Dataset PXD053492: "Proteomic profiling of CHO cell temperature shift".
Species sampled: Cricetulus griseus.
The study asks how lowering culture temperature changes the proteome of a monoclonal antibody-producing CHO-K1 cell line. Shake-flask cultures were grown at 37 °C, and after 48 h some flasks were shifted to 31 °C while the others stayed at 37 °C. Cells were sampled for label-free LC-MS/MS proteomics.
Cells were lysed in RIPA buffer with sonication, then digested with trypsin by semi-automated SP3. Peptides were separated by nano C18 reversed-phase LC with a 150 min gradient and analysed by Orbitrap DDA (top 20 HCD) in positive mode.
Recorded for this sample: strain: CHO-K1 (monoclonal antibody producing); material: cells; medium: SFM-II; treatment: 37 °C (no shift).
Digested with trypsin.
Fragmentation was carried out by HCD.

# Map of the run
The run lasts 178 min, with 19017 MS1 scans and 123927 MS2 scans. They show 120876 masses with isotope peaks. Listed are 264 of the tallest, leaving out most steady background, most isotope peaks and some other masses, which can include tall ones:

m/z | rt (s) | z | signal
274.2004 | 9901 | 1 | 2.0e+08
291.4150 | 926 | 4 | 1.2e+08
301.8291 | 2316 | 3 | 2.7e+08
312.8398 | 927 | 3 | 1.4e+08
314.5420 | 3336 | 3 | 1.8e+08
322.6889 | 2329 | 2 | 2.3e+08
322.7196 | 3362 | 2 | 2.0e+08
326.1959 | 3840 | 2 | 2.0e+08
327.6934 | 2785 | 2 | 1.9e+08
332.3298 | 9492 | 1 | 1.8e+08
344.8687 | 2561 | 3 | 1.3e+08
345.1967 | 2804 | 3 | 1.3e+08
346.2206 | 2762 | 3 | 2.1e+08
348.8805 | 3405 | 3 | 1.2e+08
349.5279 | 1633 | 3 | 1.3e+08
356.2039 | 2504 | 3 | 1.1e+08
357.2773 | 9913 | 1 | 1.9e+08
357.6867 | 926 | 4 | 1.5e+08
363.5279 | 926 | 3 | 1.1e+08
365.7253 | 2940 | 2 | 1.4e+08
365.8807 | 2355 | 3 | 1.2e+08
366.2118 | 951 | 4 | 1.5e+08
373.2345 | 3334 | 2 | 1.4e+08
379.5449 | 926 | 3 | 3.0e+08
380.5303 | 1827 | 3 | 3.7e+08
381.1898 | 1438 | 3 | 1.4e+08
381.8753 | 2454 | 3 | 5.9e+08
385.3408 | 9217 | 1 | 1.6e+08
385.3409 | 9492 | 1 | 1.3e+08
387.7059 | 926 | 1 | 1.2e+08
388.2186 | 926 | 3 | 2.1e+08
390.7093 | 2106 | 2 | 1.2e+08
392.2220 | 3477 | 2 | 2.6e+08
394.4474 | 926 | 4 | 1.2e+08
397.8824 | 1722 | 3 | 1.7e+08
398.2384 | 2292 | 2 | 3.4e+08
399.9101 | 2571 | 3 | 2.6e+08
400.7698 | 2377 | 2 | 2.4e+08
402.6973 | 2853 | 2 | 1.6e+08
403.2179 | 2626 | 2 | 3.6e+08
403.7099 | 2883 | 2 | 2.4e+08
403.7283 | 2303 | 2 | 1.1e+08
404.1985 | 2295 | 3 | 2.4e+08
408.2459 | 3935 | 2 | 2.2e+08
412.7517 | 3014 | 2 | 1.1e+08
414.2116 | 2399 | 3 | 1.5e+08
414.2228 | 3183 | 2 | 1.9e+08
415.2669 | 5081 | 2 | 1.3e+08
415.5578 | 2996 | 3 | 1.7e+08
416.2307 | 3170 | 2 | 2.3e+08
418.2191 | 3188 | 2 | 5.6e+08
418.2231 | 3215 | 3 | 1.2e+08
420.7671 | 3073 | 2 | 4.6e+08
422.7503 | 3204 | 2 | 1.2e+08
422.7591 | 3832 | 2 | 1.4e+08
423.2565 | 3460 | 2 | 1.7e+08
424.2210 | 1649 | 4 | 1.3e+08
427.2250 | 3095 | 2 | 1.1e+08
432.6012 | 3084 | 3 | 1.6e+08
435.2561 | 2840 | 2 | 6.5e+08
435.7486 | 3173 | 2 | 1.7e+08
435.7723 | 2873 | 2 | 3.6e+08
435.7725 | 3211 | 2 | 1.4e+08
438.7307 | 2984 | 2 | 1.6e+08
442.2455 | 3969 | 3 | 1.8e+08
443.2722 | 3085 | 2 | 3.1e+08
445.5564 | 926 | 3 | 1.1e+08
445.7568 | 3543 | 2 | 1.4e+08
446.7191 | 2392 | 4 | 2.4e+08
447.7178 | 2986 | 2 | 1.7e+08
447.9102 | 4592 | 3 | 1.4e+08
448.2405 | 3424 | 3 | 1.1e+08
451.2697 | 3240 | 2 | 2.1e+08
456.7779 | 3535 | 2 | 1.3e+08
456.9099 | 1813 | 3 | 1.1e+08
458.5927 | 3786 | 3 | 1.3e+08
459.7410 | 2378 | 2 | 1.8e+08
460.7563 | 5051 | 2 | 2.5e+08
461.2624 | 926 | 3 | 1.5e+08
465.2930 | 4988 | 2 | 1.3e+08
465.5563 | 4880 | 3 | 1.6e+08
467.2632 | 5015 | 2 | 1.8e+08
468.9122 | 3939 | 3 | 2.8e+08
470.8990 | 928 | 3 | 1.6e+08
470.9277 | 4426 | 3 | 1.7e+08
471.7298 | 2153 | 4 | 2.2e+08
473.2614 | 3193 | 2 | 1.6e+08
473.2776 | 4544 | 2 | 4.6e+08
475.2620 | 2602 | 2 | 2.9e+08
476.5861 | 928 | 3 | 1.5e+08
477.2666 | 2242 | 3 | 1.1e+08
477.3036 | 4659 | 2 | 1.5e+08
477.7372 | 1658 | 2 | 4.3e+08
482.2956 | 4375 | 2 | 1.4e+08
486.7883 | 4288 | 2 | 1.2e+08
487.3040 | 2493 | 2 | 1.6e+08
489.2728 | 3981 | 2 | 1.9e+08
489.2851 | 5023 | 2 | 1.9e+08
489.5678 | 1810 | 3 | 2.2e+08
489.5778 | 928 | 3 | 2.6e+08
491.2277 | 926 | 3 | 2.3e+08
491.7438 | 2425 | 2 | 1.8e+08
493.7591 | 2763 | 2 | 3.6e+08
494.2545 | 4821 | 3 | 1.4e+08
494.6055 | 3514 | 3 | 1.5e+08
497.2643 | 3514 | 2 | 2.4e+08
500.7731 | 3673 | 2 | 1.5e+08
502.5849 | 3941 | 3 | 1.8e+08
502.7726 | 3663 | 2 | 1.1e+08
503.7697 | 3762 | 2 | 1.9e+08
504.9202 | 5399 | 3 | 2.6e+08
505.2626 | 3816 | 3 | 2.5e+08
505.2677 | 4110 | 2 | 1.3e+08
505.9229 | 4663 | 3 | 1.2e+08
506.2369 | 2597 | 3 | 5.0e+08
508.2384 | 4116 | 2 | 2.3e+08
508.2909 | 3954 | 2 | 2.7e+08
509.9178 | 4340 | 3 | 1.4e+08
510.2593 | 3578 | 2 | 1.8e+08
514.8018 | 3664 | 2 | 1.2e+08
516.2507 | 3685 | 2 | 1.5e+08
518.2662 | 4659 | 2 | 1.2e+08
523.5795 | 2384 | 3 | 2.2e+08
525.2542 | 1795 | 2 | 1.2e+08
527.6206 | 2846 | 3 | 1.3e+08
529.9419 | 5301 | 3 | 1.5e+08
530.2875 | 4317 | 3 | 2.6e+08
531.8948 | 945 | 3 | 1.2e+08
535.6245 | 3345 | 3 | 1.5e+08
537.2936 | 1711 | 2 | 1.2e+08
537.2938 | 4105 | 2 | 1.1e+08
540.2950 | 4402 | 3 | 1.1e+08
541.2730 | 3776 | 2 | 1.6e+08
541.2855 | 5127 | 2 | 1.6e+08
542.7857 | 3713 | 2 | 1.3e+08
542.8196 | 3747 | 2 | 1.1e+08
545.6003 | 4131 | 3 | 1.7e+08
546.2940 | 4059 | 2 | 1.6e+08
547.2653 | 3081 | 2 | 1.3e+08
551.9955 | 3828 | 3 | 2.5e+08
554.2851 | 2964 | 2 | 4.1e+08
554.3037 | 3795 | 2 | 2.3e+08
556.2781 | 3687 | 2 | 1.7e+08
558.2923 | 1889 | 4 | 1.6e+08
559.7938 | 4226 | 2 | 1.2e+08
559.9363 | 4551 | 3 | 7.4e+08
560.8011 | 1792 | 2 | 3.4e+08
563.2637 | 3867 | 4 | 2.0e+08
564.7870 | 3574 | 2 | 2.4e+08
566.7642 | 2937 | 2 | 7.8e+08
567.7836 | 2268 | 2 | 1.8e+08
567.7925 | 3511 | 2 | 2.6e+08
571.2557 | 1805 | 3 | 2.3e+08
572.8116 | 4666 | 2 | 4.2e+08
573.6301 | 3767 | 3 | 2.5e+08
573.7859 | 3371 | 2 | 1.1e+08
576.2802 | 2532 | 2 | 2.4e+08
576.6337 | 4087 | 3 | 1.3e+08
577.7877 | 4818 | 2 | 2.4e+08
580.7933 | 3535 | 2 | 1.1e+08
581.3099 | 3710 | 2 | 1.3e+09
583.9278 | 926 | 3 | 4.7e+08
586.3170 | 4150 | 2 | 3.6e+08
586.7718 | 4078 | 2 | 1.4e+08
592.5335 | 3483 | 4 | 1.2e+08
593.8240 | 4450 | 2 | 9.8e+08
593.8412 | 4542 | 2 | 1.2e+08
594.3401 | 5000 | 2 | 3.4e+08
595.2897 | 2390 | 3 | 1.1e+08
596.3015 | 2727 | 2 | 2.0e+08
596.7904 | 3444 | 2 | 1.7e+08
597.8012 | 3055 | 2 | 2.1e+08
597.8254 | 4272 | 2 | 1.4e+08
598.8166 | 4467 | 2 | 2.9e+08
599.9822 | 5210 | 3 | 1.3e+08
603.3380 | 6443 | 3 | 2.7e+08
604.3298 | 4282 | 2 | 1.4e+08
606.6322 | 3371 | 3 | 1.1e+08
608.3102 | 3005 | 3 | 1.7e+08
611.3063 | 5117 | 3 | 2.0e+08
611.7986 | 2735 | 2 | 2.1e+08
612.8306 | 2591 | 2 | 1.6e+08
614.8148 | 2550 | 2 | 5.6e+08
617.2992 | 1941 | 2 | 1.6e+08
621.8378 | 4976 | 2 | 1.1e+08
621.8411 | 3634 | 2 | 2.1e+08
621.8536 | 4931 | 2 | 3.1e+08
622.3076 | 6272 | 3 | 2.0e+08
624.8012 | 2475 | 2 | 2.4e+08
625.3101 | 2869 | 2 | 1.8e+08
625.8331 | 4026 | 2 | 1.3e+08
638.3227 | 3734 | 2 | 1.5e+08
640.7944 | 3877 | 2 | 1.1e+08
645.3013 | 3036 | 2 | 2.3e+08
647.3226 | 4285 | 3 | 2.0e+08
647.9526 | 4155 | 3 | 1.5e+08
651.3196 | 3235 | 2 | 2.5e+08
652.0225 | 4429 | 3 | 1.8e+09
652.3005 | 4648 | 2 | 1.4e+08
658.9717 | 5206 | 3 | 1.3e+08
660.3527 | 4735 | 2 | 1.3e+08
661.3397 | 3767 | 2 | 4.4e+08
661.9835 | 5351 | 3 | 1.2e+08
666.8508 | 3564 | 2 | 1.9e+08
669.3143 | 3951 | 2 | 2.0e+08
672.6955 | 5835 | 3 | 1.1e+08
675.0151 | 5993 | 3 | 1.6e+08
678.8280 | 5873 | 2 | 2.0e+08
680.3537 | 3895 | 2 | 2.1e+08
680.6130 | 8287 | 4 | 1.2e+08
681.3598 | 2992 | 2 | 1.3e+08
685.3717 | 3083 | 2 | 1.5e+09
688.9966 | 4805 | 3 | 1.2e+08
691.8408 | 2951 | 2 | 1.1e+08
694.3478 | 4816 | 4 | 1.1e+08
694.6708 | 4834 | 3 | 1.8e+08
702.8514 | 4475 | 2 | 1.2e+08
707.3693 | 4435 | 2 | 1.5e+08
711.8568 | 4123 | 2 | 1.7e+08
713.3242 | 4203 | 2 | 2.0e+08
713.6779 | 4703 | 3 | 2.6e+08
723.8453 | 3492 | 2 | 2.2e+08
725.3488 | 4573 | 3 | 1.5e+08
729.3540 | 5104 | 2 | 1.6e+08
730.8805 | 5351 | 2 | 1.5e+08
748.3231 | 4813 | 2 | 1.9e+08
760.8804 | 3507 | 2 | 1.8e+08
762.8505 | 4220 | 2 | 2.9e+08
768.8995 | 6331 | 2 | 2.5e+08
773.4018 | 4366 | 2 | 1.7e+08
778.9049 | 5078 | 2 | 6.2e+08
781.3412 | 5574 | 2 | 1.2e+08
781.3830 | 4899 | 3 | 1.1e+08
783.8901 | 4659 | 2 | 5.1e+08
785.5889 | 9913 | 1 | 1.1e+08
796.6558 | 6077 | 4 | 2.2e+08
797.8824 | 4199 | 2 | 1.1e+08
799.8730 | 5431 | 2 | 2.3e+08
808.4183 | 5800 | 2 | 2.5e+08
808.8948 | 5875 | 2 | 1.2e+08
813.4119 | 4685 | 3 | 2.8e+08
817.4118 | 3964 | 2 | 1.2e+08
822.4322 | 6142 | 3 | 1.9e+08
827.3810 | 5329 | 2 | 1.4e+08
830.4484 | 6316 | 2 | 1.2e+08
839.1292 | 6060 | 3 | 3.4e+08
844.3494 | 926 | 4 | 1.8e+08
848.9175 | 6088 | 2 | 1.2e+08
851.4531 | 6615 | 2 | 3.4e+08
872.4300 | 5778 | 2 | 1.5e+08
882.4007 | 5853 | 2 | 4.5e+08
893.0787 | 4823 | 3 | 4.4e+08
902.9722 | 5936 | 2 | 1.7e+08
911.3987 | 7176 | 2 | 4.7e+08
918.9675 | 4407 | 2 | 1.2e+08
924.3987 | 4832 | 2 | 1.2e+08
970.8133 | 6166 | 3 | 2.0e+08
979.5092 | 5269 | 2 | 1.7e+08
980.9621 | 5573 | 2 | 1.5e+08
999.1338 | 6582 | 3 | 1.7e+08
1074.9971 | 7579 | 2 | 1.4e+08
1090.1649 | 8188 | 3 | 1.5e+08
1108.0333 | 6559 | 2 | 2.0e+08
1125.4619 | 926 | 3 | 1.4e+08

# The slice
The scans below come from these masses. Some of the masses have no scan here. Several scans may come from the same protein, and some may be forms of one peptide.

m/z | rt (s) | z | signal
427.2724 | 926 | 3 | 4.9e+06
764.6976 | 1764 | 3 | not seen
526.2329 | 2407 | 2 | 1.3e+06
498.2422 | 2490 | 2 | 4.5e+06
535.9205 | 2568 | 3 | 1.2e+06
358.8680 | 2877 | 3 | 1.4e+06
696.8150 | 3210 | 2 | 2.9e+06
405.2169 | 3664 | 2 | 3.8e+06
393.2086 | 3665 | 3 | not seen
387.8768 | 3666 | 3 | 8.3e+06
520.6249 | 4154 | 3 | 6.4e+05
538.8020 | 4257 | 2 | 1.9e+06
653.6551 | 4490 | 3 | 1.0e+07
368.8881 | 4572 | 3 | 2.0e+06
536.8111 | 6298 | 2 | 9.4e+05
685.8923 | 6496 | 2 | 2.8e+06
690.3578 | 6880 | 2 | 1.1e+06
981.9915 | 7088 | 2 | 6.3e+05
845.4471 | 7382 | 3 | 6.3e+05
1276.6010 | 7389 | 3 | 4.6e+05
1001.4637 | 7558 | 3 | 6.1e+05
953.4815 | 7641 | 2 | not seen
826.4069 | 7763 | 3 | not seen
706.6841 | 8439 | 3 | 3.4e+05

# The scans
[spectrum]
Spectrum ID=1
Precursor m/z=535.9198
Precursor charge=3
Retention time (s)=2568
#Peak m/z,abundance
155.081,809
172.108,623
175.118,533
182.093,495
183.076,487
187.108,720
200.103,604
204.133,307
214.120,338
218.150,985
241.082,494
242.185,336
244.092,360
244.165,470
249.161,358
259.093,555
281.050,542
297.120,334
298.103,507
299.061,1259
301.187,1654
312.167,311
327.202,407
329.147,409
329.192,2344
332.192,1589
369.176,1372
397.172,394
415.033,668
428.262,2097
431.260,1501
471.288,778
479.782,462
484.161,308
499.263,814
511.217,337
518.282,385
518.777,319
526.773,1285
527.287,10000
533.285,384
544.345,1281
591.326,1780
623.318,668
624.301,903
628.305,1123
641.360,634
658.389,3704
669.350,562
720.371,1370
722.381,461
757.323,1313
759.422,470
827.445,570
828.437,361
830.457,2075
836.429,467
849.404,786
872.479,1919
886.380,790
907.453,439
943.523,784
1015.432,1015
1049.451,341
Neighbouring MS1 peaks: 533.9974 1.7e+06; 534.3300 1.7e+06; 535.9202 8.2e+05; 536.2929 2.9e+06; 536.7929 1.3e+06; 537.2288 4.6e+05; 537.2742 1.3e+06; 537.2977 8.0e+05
Fragment matches: 175.118 y1+, 329.192 y3+, 428.262 y4+, 591.326 y5+, 720.371 y6+, 849.404 y7+, 499.263 b5+, 628.305 b6+, 886.380 b8+, 1015.432 b9+, 312.167 y3-NH3+
Potential peptides: {"GRGVEEEEEYVGPR": "99%"}
Protein: Bystin isoform X2 (LOC100772765, A0A9J7F7U7)
Another precursor seems to contribute: QADVNLVNAK/2 at m/z 536.29, with 200.103 b2+, 218.150 y2+, 332.192 y3+, 431.260 y4+, 544.345 y5+, 658.389 y6+, 872.479 y8+, 943.523 y9+

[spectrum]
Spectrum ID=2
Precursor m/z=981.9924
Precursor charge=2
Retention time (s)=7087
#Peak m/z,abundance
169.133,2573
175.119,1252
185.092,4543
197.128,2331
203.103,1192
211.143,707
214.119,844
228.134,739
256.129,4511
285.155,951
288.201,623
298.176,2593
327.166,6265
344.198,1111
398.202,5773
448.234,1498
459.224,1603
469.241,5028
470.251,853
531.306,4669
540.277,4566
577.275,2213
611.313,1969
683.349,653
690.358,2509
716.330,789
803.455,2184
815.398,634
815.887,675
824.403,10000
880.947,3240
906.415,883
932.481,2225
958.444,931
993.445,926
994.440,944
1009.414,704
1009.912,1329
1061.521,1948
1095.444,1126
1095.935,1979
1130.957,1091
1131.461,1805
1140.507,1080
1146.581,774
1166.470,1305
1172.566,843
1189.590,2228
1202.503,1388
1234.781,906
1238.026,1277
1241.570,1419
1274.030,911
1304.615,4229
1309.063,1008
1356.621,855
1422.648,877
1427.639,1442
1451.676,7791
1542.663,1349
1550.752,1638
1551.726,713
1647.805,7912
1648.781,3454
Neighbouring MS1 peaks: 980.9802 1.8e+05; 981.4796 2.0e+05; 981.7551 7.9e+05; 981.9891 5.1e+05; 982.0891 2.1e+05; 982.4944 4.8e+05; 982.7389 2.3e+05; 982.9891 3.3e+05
Fragment matches: 175.119 y1+, 288.201 y2+, 448.234 y3+, 577.275 y4+, 690.358 y5+, 932.481 y7+, 1061.521 y8+, 1189.590 y9+, 1304.615 y10+, 1451.676 y11+, 1550.752 y12+, 1647.805 y13+, 824.403 y13++, 880.947 y14++, 203.103 b2+, 1172.566 y9-NH3+, 815.398 y13-H2O++, 815.887 y13-NH3++, 185.092 b2-H2O+, 298.176 b3-H2O+, 169.133 internal PV-CO, 197.128 internal PV, 211.143 internal LP, 344.198 internal PVF, 459.224 internal PVFD, 716.330 internal PVFDQE
Potential peptides: {"TTLPVFDQEELLEC[+57.0215]IR": "99%"}
Protein: Branched-chain-amino-acid aminotransferase (Bcat1, A0A8C2M2P4)

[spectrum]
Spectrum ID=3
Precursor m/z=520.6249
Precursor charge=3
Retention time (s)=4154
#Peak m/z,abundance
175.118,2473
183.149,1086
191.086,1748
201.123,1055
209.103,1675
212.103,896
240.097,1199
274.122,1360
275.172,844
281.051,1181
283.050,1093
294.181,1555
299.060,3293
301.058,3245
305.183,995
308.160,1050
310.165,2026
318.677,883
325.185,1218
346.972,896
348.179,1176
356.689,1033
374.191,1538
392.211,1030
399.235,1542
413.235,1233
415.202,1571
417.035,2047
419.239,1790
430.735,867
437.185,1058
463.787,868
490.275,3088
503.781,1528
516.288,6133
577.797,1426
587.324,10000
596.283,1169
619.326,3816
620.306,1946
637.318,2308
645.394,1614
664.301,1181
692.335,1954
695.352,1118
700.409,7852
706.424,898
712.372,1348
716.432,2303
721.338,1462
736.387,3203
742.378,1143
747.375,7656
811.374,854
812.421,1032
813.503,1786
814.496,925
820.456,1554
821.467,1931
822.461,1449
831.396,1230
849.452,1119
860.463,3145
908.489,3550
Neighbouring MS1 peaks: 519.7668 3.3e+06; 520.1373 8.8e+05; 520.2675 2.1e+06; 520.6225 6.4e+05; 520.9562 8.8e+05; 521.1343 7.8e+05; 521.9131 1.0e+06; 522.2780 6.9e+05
Fragment matches: 175.118 y1+, 516.288 y5+, 587.324 y6+, 700.409 y7+, 813.503 y8+, 209.103 b2+, 419.239 b4+, 490.275 b5+, 619.326 b6+, 310.165 b6++, 747.375 b7+, 374.191 b7++, 860.463 b8+, 430.735 b8++
Potential peptides: {"HAPLAEQILAGNAVR": "99%"}
Protein: Bystin isoform X2 (LOC100772765, A0A9J7F7U7)

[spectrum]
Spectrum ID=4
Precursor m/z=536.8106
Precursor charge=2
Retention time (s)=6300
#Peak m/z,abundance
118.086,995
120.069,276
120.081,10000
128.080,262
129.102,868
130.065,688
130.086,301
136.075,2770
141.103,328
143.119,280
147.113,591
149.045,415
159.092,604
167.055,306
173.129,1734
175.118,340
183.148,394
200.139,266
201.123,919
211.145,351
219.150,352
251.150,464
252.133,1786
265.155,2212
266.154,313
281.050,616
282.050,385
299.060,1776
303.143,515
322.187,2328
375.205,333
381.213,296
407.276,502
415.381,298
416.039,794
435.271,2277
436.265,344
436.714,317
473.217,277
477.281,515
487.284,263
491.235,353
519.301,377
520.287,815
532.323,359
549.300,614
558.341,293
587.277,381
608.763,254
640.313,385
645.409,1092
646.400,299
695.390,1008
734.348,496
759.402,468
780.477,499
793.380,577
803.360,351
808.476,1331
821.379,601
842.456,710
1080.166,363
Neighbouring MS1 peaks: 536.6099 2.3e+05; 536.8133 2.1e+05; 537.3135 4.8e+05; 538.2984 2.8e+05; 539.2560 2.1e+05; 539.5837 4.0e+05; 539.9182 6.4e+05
Fragment matches: 118.086 y1+, 265.155 y2+, 322.187 b3+, 435.271 b4+, 532.323 b5+, 645.409 b6+, 808.476 b7+, 407.276 a4+, 780.477 a7+, 183.148 internal IP-CO, 211.145 internal IP, 251.150 internal HI, 120.081 imm. F, 136.075 imm. Y
Potential peptides: {"IAHIPLYFV": "99%"}
Protein: Aladin (Aaas, G3HV48)

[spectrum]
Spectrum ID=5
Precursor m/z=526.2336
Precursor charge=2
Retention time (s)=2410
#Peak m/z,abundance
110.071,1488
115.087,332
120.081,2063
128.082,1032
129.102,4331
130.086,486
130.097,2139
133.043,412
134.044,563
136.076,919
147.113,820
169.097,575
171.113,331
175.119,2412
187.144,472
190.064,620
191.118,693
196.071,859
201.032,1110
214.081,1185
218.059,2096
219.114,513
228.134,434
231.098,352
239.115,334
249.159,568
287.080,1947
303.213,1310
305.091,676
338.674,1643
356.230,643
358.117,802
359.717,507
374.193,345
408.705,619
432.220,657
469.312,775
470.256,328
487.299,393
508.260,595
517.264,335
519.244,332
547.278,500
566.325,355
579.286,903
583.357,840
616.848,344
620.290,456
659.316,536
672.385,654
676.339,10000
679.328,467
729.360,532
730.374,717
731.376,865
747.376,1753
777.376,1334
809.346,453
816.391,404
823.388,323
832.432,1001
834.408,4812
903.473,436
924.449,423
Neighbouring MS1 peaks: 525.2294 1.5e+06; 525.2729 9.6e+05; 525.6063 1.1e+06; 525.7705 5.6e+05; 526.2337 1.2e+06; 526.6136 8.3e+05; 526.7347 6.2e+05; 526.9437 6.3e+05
Fragment matches: 175.119 y1+, 432.220 y4+, 579.286 y5+, 676.339 y6+, 338.674 y6++, 747.376 y7+, 374.193 y7++, 834.408 y8+, 218.059 b2+, 305.091 b3+, 659.316 y6-NH3+, 729.360 y7-H2O+, 816.391 y8-H2O+, 408.705 y8-H2O++, 287.080 b3-H2O+, 358.117 b4-H2O+, 190.064 a2+, 169.097 internal AP, 191.118 internal FA-CO, 219.114 internal FA, 120.081 imm. F, 133.043 imm. C(cam)
Potential peptides: {"GC[+57.0215]SAPFAADR": "99%"}
Protein: Branched-chain-amino-acid aminotransferase (Bcat1, A0A8C2M2P4)

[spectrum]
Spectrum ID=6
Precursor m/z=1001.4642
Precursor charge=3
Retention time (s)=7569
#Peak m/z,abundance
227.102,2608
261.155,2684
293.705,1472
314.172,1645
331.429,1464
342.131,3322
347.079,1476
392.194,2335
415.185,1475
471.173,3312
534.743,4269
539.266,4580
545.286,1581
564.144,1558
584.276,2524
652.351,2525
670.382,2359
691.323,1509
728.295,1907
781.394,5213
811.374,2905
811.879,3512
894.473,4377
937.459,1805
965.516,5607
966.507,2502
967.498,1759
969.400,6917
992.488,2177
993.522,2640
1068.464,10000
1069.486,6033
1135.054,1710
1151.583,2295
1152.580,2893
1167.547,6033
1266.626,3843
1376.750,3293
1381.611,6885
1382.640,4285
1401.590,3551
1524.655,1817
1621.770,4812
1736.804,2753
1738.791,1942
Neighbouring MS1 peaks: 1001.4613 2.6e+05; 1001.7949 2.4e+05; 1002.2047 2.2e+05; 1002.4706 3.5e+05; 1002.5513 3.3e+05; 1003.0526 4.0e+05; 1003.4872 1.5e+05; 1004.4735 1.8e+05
Fragment matches: 261.155 y2+, 392.194 y3+, 539.266 y4+, 652.351 y5+, 781.394 y6+, 894.473 y7+, 965.516 y8+, 1151.583 y9+, 1621.770 y13+, 811.374 y13++, 1736.804 y14+, 969.400 b9+, 1068.464 b10+, 534.743 b10++, 1167.547 b11+, 584.276 b11++, 1266.626 b12+, 691.323 b13++, 227.102 internal PE, 314.172 internal VVD, 342.131 internal DPE, 471.173 internal PEDE, 811.879 y13++ M+1, 1152.580 y9+ M+1
Potential peptides: {"MTGVDHQAEVVVDPEDEWAIEIFMNK": "99%"}
Protein: Bystin isoform X2 (LOC100772765, A0A9J7F7U7)

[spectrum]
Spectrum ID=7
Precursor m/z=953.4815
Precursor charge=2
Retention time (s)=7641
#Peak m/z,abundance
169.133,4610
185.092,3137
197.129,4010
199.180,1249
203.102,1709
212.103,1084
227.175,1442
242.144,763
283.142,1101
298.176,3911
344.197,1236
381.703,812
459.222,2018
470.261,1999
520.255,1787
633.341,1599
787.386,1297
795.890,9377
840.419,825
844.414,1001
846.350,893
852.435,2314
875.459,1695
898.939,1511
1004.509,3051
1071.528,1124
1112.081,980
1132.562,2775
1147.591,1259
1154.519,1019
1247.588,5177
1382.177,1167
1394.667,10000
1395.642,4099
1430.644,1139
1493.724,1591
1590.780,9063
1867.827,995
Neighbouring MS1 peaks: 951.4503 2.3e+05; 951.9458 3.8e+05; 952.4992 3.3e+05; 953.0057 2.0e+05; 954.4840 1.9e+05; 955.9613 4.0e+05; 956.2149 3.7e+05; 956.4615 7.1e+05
Against scan 2, the neutral mass is about 57.02 Da lighter. Shared peaks include scan 2's b2+. Moved by the same mass: scan 2's y4+ to 520.255, y5+ to 633.341, y7+ to 875.459, y8+ to 1004.509, y9+ to 1132.562.
Fragment matches: 520.255 y4+, 633.341 y5+, 875.459 y7+, 1004.509 y8+, 1132.562 y9+, 1247.588 y10+, 1394.667 y11+, 1493.724 y12+, 1590.780 y13+, 795.890 y13++, 852.435 y14++, 203.102 b2+, 787.386 y13-NH3++, 185.092 b2-H2O+, 298.176 b3-H2O+, 169.133 internal PV-CO, 197.129 internal PV, 199.180 internal LL-CO, 227.175 internal LL, 344.197 internal PVF, 459.222 internal PVFD
Potential peptides: {"TTLPVFDQEELLECIR": "99%"}
Protein: Branched-chain-amino-acid aminotransferase (Bcat1, A0A8C2M2P4)

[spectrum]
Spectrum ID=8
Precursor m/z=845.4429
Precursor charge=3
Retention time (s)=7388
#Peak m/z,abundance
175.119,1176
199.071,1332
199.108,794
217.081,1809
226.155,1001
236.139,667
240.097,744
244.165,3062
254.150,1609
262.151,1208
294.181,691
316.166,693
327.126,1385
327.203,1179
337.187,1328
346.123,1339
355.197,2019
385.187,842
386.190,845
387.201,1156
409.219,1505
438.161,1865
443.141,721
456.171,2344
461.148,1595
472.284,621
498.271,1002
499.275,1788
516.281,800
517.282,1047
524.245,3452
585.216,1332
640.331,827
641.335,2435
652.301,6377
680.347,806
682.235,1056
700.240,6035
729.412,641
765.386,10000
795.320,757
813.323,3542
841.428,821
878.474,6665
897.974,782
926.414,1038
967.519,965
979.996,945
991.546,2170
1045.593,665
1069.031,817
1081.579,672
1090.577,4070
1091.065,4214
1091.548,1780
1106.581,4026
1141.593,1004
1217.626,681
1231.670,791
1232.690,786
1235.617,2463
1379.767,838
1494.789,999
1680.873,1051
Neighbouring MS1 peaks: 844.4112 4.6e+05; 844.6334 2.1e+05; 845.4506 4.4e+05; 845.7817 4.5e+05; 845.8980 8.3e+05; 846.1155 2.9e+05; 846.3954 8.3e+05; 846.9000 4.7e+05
Fragment matches: 244.165 y2+, 472.284 y4+, 729.412 y7+, 967.519 y9+, 1379.767 y13+, 1494.789 y14+, 1680.873 y15+, 1090.577 y20++, 254.150 b3+, 355.197 b4+, 1081.579 y20-H2O++, 236.139 b3-H2O+, 337.187 b4-H2O+, 226.155 a3+, 327.203 a4+
Potential peptides: {"GPVTPAFALWDGELLTHSGLEVPK": "90%"}
Protein: SPRY domain-containing protein 4 (Spryd4, G3HRN5)

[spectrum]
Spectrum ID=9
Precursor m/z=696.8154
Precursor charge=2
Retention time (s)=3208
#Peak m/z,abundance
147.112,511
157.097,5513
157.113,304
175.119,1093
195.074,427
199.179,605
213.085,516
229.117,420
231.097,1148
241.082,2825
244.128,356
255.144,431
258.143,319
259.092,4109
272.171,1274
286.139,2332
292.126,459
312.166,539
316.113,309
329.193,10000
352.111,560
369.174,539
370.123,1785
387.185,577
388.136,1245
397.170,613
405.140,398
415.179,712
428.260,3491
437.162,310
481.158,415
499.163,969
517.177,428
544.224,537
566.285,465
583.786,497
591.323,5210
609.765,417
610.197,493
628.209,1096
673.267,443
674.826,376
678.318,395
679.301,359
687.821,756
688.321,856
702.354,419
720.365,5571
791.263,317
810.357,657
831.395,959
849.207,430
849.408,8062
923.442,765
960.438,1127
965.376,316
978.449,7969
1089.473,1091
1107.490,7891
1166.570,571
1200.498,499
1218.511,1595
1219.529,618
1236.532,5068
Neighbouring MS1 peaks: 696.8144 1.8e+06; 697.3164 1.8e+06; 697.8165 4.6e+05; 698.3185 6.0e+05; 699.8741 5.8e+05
Against scan 1, this peptide measures about 213.12 Da lighter. The peaks in common include that scan's y1+, y3+, y4+, y5+, y6+ and y7+. Shifted by that mass: scan 1's b5+ to 286.139 (b3+ here), b6+ to 415.179 (b4+ here), b8+ to 673.267 (b6+ here).
Fragment matches: 175.119 y1+, 272.171 y2+, 329.193 y3+, 428.260 y4+, 591.323 y5+, 720.365 y6+, 849.408 y7+, 978.449 y8+, 1107.490 y9+, 1236.532 y10+, 157.097 b2+, 286.139 b3+, 415.179 b4+, 544.224 b5+, 673.267 b6+, 965.376 b8+, 1218.511 b11+, 255.144 y2-NH3+, 312.166 y3-NH3+, 702.354 y6-H2O+, 831.395 y7-H2O+, 960.438 y8-H2O+, 1089.473 y9-H2O+, 609.765 y10-H2O++, 397.170 b4-H2O+, 1200.498 b11-H2O+, 258.143 a3+, 387.185 a4+, 229.117 internal VE, 231.097 internal EE-CO, 241.082 internal EE-H2O, 259.092 internal EE, 370.123 internal EEE-H2O, 388.136 internal EEE, 517.177 internal EEEE
Potential peptides: {"GVEEEEEYVGPR": "99%"}
Protein: Bystin isoform X2 (LOC100772765, A0A9J7F7U7)

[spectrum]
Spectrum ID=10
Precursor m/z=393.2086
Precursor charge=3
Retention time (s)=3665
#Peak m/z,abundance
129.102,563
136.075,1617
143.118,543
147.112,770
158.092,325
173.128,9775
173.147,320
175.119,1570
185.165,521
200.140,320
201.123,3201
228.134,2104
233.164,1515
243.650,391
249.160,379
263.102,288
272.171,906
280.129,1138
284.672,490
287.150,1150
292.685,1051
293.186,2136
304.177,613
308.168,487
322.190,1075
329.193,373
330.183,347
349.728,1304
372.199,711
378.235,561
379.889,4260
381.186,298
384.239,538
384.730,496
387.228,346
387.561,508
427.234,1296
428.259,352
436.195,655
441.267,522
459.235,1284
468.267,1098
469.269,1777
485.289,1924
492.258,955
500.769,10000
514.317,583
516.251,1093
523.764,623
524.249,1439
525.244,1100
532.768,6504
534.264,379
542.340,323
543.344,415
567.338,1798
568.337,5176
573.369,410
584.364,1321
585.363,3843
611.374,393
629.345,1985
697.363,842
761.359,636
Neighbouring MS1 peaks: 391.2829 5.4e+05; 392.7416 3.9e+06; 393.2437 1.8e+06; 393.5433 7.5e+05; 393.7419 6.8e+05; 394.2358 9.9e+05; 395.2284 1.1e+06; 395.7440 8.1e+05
Fragment matches: 175.119 y1+, 436.195 y3+, 761.359 y6+, 381.186 y6++, 459.235 y7++, 532.768 y8++, 514.317 b4+, 629.345 b5+, 158.092 y1-NH3+, 372.199 y3-CH4SO+, 697.363 y6-CH4SO+, 427.234 y7-CH4SO++, 500.769 y8-CH4SO++, 523.764 y8-H2O++, 524.249 y8-NH3++, 233.164 a2+
Potential peptides: {"LFRPDLNM[+15.9949]R": "99%"}
Protein: Branched-chain-amino-acid aminotransferase (Bcat1, A0A8C2M2P4)

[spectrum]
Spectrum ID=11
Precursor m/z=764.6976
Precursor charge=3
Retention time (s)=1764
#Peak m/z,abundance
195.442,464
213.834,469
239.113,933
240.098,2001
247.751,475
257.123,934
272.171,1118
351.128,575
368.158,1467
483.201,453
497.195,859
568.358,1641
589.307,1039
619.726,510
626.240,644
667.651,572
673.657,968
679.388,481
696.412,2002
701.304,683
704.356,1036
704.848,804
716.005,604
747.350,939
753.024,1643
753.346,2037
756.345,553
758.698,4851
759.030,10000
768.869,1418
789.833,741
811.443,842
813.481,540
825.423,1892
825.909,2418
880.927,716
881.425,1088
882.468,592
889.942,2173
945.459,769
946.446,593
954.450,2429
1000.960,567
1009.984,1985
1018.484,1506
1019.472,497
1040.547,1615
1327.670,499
Fragment matches: 272.171 y2+, 568.358 y5+, 696.412 y6+, 811.443 y7+, 882.468 y8+, 1040.547 y10+, 589.307 y11++, 704.356 y13++, 768.869 y14++, 825.423 y15++, 889.942 y16++, 954.450 y17++, 1018.484 y18++, 257.123 b2+, 756.345 b6+, 679.388 y6-NH3+, 880.927 y16-H2O++, 881.425 y16-NH3++, 945.459 y17-H2O++, 1009.984 y18-NH3++, 239.113 b2-H2O+, 240.098 b2-NH3+, 368.158 b3-NH3+, 497.195 b4-NH3+, 626.240 b5-NH3+, 789.833 b14-H2O++, 758.698 precursor-H2O+++, 759.030 precursor-NH3+++
Potential peptides: {"QQQEELETEHGTADQPAKPR": "99%"}
Protein: Bystin isoform X2 (LOC100772765, A0A9J7F7U7)

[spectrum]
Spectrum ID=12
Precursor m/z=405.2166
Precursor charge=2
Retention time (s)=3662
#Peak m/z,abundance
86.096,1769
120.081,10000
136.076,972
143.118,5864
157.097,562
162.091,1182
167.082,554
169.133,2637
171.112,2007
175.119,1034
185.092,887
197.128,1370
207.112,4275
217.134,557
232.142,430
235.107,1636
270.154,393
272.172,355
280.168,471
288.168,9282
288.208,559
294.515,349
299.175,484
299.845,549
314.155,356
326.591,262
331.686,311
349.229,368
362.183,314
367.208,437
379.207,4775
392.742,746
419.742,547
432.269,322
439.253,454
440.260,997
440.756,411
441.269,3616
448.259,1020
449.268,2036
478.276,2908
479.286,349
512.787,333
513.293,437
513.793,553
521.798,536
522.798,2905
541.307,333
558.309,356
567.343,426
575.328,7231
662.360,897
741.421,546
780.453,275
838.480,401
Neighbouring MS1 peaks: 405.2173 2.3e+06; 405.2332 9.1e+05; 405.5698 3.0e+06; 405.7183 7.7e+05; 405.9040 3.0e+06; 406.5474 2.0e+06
Fragment matches: 175.119 y1+, 232.142 y2+, 379.207 y3+, 478.276 y4+, 575.328 y5+, 288.168 y5++, 662.360 y6+, 331.686 y6++, 235.107 b2+, 362.183 y3-NH3+, 207.112 a2+, 157.097 internal SP-CO, 167.082 internal SP-H2O, 169.133 internal PV-CO, 185.092 internal SP, 197.128 internal PV, 120.081 imm. F
Potential peptides: {"FSPVFGR": "99%"}
Protein: Aladin (Aaas, G3HV48)

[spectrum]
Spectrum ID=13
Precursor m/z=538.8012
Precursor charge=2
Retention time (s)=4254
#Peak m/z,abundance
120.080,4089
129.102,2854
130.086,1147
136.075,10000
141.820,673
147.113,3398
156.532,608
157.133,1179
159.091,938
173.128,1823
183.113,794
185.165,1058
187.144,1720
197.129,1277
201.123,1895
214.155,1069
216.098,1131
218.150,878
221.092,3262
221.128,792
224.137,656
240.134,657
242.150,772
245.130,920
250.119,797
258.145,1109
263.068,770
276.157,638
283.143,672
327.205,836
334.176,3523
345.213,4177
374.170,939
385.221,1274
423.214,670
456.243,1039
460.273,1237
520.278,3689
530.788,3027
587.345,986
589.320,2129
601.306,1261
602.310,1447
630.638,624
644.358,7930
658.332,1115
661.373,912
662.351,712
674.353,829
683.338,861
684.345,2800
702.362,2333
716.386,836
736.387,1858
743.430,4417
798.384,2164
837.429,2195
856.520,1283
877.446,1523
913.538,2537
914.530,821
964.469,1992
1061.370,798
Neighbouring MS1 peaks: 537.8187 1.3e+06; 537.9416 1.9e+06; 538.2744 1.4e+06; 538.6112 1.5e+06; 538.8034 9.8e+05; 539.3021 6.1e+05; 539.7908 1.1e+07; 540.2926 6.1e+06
Fragment matches: 147.113 y1+, 345.213 y3+, 587.345 y5+, 644.358 y6+, 743.430 y7+, 856.520 y8+, 913.538 y9+, 221.092 b2+, 334.176 b3+, 129.102 y1-H2O+, 130.086 y1-NH3+, 327.205 y3-H2O+, 456.243 y4-H2O+, 136.075 imm. Y
Potential peptides: {"YGLVGLEPTK": "99%"}
Protein: SPRY domain-containing protein 4 (Spryd4, G3HRN5)

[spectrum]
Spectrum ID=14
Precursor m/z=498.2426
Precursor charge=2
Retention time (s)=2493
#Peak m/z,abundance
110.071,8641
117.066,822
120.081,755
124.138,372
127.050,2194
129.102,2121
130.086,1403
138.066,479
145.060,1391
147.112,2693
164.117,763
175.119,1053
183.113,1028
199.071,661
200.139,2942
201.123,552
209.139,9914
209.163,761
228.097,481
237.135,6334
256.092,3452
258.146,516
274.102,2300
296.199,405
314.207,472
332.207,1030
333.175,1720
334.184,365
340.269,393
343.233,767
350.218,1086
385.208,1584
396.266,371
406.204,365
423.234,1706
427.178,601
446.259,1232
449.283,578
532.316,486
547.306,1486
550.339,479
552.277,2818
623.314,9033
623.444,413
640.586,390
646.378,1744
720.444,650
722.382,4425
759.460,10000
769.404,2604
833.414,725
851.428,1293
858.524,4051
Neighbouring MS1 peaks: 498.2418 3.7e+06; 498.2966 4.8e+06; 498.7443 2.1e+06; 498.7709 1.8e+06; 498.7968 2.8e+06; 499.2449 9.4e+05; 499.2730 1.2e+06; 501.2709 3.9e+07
Fragment matches: 175.119 y1+, 423.234 y3+, 552.277 y4+, 623.314 y5+, 722.382 y6+, 851.428 y7+, 145.060 b2+, 274.102 b3+, 406.204 y3-NH3+, 833.414 y7-H2O+, 127.050 b2-H2O+, 256.092 b3-H2O+, 117.066 a2+, 120.081 imm. F
Potential peptides: {"GSEVAETFR": "99%"}
Protein: Branched-chain-amino-acid aminotransferase (Bcat1, A0A8C2M2P4)

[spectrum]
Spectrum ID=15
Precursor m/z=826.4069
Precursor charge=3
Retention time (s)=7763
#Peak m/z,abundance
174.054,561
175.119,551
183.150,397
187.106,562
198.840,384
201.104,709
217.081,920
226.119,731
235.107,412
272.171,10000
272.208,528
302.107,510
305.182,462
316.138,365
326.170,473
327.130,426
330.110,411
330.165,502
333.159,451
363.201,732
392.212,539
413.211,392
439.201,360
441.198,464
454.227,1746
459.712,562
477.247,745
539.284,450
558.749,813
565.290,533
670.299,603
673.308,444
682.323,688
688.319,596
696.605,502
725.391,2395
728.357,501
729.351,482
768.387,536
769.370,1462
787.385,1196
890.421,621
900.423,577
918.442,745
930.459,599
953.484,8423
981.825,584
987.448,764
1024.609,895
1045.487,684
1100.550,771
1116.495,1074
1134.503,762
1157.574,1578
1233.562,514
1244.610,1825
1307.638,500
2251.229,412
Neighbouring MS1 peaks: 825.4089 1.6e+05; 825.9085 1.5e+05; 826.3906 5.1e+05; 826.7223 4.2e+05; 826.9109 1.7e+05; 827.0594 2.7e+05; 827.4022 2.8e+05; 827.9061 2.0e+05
Fragment matches: 175.119 y1+, 272.171 y2+, 725.391 y6+, 363.201 y6++, 953.484 y8+, 477.247 y8++, 1100.550 y9+, 1157.574 y10+, 1244.610 y11+, 728.357 y13-NH3++, 454.227 b4-H2O+, 187.106 internal VS, 217.081 internal SE, 226.119 internal PQ, 326.170 internal LDP, 682.323 internal PMPQLD
Potential peptides: {"QTELVTVM[+15.9949]SEVSGFPMPQLDPR": "90%"}
Protein: a variant or close relative of Bystin isoform X2 (LOC100772765, A0A9J7F7U7)

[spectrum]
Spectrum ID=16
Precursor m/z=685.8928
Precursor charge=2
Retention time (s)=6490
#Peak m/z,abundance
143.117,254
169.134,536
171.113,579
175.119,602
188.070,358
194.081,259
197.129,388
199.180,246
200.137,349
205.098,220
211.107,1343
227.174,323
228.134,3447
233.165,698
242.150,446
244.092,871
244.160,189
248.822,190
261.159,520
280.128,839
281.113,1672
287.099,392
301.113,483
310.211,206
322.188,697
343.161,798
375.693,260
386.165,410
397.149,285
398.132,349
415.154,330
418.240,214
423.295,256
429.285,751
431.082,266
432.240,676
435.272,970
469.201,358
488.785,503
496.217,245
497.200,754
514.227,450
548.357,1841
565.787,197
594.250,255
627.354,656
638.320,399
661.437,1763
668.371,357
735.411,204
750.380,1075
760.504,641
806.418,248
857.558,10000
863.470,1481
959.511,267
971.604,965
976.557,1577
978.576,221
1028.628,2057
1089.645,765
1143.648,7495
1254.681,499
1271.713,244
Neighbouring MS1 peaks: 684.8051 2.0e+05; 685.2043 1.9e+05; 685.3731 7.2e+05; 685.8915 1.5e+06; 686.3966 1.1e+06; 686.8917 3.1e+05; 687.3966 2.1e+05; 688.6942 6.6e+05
Fragment matches: 175.119 y1+, 322.188 y2+, 435.272 y3+, 548.357 y4+, 661.437 y5+, 760.504 y6+, 857.558 y7+, 429.285 y7++, 971.604 y8+, 1028.628 y9+, 1143.648 y10+, 1271.713 y11+, 228.134 b2+, 343.161 b3+, 514.227 b5+, 418.240 y3-NH3+, 1254.681 y11-NH3+, 627.354 y11-H2O++, 211.107 b2-NH3+, 496.217 b5-H2O+, 497.200 b5-NH3+, 594.250 b6-NH3+, 200.137 a2+, 169.134 internal PV-CO, 197.129 internal PV, 199.180 internal IL-CO, 227.174 internal IL, 233.165 internal LF-CO, 244.092 internal QD, 261.159 internal LF, 287.099 internal DGN, 301.113 internal QDG, 310.211 internal PVI, 423.295 internal PVIL
Potential peptides: {"VQDGNPVILLFR": "99%"}
Protein: Aladin (Aaas, G3HV48)

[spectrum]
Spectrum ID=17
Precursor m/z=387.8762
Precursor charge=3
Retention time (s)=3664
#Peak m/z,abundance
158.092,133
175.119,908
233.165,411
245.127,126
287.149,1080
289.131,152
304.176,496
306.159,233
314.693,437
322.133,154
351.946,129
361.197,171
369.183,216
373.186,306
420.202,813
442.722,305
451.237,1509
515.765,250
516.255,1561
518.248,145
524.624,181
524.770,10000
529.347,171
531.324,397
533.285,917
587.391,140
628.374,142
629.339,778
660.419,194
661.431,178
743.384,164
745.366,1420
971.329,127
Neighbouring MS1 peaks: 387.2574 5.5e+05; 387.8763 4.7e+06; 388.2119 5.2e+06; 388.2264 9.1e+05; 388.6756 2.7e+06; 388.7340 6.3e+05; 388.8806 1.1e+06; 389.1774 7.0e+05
Against scan 10, the neutral mass is about 16.00 Da lighter. Shared peaks include scan 10's b5+ and y1+. Shifted by that mass, divided by the ion's charge: that scan's y3+ to 420.202, y6+ to 745.366, y6++ to 373.186, y7++ to 451.237, y8++ to 524.770.
Fragment matches: 175.119 y1+, 306.159 y2+, 420.202 y3+, 533.285 y4+, 745.366 y6+, 373.186 y6++, 451.237 y7++, 524.770 y8++, 629.339 b5+, 158.092 y1-NH3+, 289.131 y2-NH3+, 516.255 y4-NH3+, 442.722 y7-NH3++, 515.765 y8-H2O++, 233.165 a2+, 304.176 internal FR
Potential peptides: {"LFRPDLNMR": "99%"}
Protein: Branched-chain-amino-acid aminotransferase (Bcat1, A0A8C2M2P4)

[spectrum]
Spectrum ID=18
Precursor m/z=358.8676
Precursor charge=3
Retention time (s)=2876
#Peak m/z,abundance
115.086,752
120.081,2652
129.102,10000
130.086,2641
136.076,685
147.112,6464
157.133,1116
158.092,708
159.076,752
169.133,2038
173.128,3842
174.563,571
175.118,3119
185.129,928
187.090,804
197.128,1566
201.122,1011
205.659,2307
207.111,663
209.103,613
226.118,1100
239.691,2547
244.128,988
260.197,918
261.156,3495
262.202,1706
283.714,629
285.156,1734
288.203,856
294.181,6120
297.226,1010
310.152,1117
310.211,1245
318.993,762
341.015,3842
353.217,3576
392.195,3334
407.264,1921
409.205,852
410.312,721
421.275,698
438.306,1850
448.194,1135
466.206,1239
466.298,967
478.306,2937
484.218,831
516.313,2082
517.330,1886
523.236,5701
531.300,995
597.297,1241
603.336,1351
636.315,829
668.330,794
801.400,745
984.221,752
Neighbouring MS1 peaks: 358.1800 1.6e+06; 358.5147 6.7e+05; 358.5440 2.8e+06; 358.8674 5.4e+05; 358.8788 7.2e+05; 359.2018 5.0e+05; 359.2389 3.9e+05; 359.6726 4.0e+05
Fragment matches: 147.112 y1+, 294.181 y2+, 407.264 y3+, 478.306 y4+, 310.152 b3+, 484.218 b5+, 597.297 b6+, 668.330 b7+, 129.102 y1-H2O+, 130.086 y1-NH3+, 466.206 b5-H2O+, 120.081 imm. F
Potential peptides: {"TAHSSLALFK": "99%"}
Protein: SPRY domain-containing protein 4 (Spryd4, G3HRN5)

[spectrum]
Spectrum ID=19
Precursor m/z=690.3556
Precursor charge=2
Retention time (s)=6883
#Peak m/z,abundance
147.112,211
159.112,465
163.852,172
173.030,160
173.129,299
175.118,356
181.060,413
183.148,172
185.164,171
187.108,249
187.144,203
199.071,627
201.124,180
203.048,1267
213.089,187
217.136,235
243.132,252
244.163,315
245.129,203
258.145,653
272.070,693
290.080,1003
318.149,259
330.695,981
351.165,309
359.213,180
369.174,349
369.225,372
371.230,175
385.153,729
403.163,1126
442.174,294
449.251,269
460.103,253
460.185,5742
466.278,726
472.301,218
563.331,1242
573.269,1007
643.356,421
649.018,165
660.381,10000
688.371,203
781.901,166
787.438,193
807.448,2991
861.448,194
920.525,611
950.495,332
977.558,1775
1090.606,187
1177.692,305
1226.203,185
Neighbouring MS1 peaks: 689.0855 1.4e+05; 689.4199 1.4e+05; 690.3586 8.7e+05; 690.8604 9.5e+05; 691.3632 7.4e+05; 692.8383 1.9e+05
Fragment matches: 175.118 y1+, 369.225 y3+, 466.278 y4+, 563.331 y5+, 660.381 y6+, 330.695 y6++, 807.448 y7+, 920.525 y8+, 977.558 y9+, 203.048 b1+, 290.080 b2+, 403.163 b3+, 460.185 b4+, 573.269 b5+, 449.251 y4-NH3+, 643.356 y6-NH3+, 272.070 b2-H2O+, 385.153 b3-H2O+, 442.174 b4-H2O+, 173.129 internal SL-CO, 201.124 internal SL, 245.129 internal FP, 258.145 internal SLG, 371.230 internal SLGL
Potential peptides: {"[+42.0106]-C[+57.0215]SLGLFPPPPPR": "99%"}
Protein: Aladin (Aaas, G3HV48)

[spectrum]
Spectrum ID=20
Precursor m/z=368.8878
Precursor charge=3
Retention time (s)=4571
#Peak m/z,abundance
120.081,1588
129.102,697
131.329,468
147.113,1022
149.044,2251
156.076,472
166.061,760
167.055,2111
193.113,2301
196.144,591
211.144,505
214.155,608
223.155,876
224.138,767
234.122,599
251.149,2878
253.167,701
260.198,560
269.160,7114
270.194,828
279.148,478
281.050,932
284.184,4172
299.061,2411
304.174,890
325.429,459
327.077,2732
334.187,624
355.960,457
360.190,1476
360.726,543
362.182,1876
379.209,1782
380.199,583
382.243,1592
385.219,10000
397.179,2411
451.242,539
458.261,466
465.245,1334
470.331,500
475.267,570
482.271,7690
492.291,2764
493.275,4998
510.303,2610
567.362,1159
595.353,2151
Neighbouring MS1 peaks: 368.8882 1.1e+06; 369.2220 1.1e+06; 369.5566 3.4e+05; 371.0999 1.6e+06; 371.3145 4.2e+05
Fragment matches: 269.160 y2+, 382.243 y3+, 510.303 y4+, 360.726 y6++, 270.194 b2+, 385.219 b3+, 193.113 b3++, 482.271 b4+, 595.353 b5+, 251.149 y2-H2O+, 492.291 y4-H2O+, 493.275 y4-NH3+, 253.167 b2-NH3+, 465.245 b4-NH3+, 567.362 a5+, 211.144 internal PL, 379.209 internal QIH
Potential peptides: {"LRDPLQIHL": "99%"}
Protein: Calcium uniporter protein (Mcu, A0A9J7EVL2)

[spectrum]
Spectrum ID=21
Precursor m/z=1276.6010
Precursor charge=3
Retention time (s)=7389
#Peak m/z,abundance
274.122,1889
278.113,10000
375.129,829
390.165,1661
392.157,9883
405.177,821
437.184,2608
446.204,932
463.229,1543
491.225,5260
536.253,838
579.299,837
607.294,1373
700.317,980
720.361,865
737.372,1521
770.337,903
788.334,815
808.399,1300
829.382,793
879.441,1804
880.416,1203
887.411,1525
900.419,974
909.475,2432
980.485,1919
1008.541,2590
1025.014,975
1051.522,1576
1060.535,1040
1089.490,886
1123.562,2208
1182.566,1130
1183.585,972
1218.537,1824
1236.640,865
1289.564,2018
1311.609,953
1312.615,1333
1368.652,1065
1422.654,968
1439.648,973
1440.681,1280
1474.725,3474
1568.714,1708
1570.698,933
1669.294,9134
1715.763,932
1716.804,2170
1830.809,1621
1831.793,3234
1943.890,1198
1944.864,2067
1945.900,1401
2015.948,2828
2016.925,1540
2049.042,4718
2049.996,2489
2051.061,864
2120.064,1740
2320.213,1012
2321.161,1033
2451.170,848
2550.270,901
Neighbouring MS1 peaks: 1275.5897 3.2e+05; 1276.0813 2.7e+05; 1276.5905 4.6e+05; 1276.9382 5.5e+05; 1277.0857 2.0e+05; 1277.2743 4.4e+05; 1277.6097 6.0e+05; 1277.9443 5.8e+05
Fragment matches: 909.475 y8+, 1008.541 y9+, 1123.562 y10+, 1236.640 y11+, 2049.042 y19+, 1025.014 y19++, 2120.064 y20+, 1060.535 y20++, 2451.170 y23+, 2550.270 y24+, 1474.725 y28++, 1669.294 y31++, 278.113 b2+, 392.157 b3+, 491.225 b4+, 1051.522 y20-H2O++, 375.129 b3-NH3+, 2016.925 b19-H2O+, 463.229 a4+, 390.165 internal PYE
Potential peptides: {"NYNVPYEPDSVVMAEAPTGVETDLIDVGFTDDVKK": "90%"}
Protein: IST1 homolog (Ist1, A0A9J7K738)
Another precursor seems to contribute: LC[+57.0215]YVALDFEQEMATAASSSSLEK/2 at m/z 1275.58, with 274.122 b2+, 437.184 b3+, 536.253 b4+, 607.294 b5+, 737.372 y7+, 808.399 y8+, 879.441 y9+, 980.485 y10+, 1182.566 y12+, 1311.609 y13+, 1568.714 y15+, 1570.698 b13+, 1830.809 y17+, 1943.890 y18+

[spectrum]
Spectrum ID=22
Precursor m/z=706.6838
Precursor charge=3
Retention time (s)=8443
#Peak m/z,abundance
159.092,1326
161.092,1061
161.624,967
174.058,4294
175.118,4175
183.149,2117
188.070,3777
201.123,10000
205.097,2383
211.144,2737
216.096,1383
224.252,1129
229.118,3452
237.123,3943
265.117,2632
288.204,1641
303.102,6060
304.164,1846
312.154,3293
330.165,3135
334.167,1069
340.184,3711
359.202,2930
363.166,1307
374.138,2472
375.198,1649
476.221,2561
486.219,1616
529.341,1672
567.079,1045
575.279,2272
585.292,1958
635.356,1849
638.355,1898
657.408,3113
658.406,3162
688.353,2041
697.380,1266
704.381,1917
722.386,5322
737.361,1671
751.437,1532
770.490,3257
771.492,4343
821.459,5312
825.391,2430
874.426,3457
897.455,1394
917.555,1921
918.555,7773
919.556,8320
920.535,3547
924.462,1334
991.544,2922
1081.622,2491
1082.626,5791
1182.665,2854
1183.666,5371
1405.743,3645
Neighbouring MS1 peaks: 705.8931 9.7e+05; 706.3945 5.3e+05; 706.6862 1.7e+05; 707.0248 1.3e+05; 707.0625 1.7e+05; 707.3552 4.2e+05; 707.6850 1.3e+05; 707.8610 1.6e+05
Fragment matches: 175.118 y1+, 304.164 y2+, 375.198 y3+, 635.356 y5+, 722.386 y6+, 821.459 y7+, 920.535 y8+, 991.544 y9+, 1405.743 y13+, 174.058 b1+, 303.102 b2+, 374.138 b3+, 704.381 y6-H2O+, 486.219 internal PSTEA, 585.292 internal PSTEAV
Potential peptides: {"[+42.0106]-MEAPLEPSTEAVVSFLAER": "99%"}
Protein: Ankyrin repeat domain-containing protein SOWAHC isoform X2 (Sowahc, A0A9J7J4N1)
Another precursor seems to contribute: DITYFIQQLLR/2 at m/z 705.39, with 229.118 b2+, 288.204 y2+, 330.165 b3+, 657.408 y5+, 770.490 y6+, 917.555 y7+

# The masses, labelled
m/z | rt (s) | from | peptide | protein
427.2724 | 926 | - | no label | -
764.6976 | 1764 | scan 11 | QQQEELETEHGTADQPAKPR | Bystin isoform X2 (A0A9J7F7U7)
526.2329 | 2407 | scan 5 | GC[+57.0215]SAPFAADR | Bcat1
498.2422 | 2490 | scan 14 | GSEVAETFR | Bcat1
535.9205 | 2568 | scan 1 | GRGVEEEEEYVGPR | Bystin isoform X2 (A0A9J7F7U7)
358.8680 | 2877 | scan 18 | TAHSSLALFK | Spryd4
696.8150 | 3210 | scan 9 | GVEEEEEYVGPR | Bystin isoform X2 (A0A9J7F7U7)
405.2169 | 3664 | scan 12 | FSPVFGR | Aaas
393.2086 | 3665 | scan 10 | LFRPDLNM[+15.9949]R | Bcat1
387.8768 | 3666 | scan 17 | LFRPDLNMR | Bcat1
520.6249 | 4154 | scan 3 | HAPLAEQILAGNAVR | Bystin isoform X2 (A0A9J7F7U7)
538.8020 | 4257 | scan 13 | YGLVGLEPTK | Spryd4
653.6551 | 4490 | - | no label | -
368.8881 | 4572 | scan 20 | LRDPLQIHL | Mcu
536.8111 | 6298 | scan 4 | IAHIPLYFV | Aaas
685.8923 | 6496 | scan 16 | VQDGNPVILLFR | Aaas
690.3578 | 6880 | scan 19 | [+42.0106]-C[+57.0215]SLGLFPPPPPR | Aaas
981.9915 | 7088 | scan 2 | TTLPVFDQEELLEC[+57.0215]IR | Bcat1
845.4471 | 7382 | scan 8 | GPVTPAFALWDGELLTHSGLEVPK | Spryd4
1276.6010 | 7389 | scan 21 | NYNVPYEPDSVVMAEAPTGVETDLIDVGFTDDVKK | Ist1
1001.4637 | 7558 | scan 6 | MTGVDHQAEVVVDPEDEWAIEIFMNK | Bystin isoform X2 (A0A9J7F7U7)
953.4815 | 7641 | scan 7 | TTLPVFDQEELLECIR | Bcat1
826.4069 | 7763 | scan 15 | QTELVTVM[+15.9949]SEVSGFPMPQLDPR | a variant or close relative of Bystin isoform X2 (A0A9J7F7U7)
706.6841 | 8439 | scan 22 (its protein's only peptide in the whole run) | [+42.0106]-MEAPLEPSTEAVVSFLAER | Sowahc (rests on one peptide)

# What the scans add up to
- Scans 1, 3, 6, 9, 11 and 15: 6 peptides of Bystin isoform X2 (LOC100772765, A0A9J7F7U7) or of its close relatives.
- Scans 2, 5, 7, 10, 14 and 17: 4 peptides of Branched-chain-amino-acid aminotransferase (Bcat1, A0A8C2M2P4). These scans cover residues 68-86, 170-178 and 187-202 of its 446 residues.
- Scans 4, 12, 16 and 19: 4 peptides of Aladin (Aaas, G3HV48). These scans cover residues 2-13, 421-432, 479-487 and 494-500 of its 546 residues.
- Scans 8, 13 and 18: 3 peptides of SPRY domain-containing protein 4 (Spryd4, G3HRN5). These scans cover residues 38-47, 54-63 and 182-205 of its 207 residues.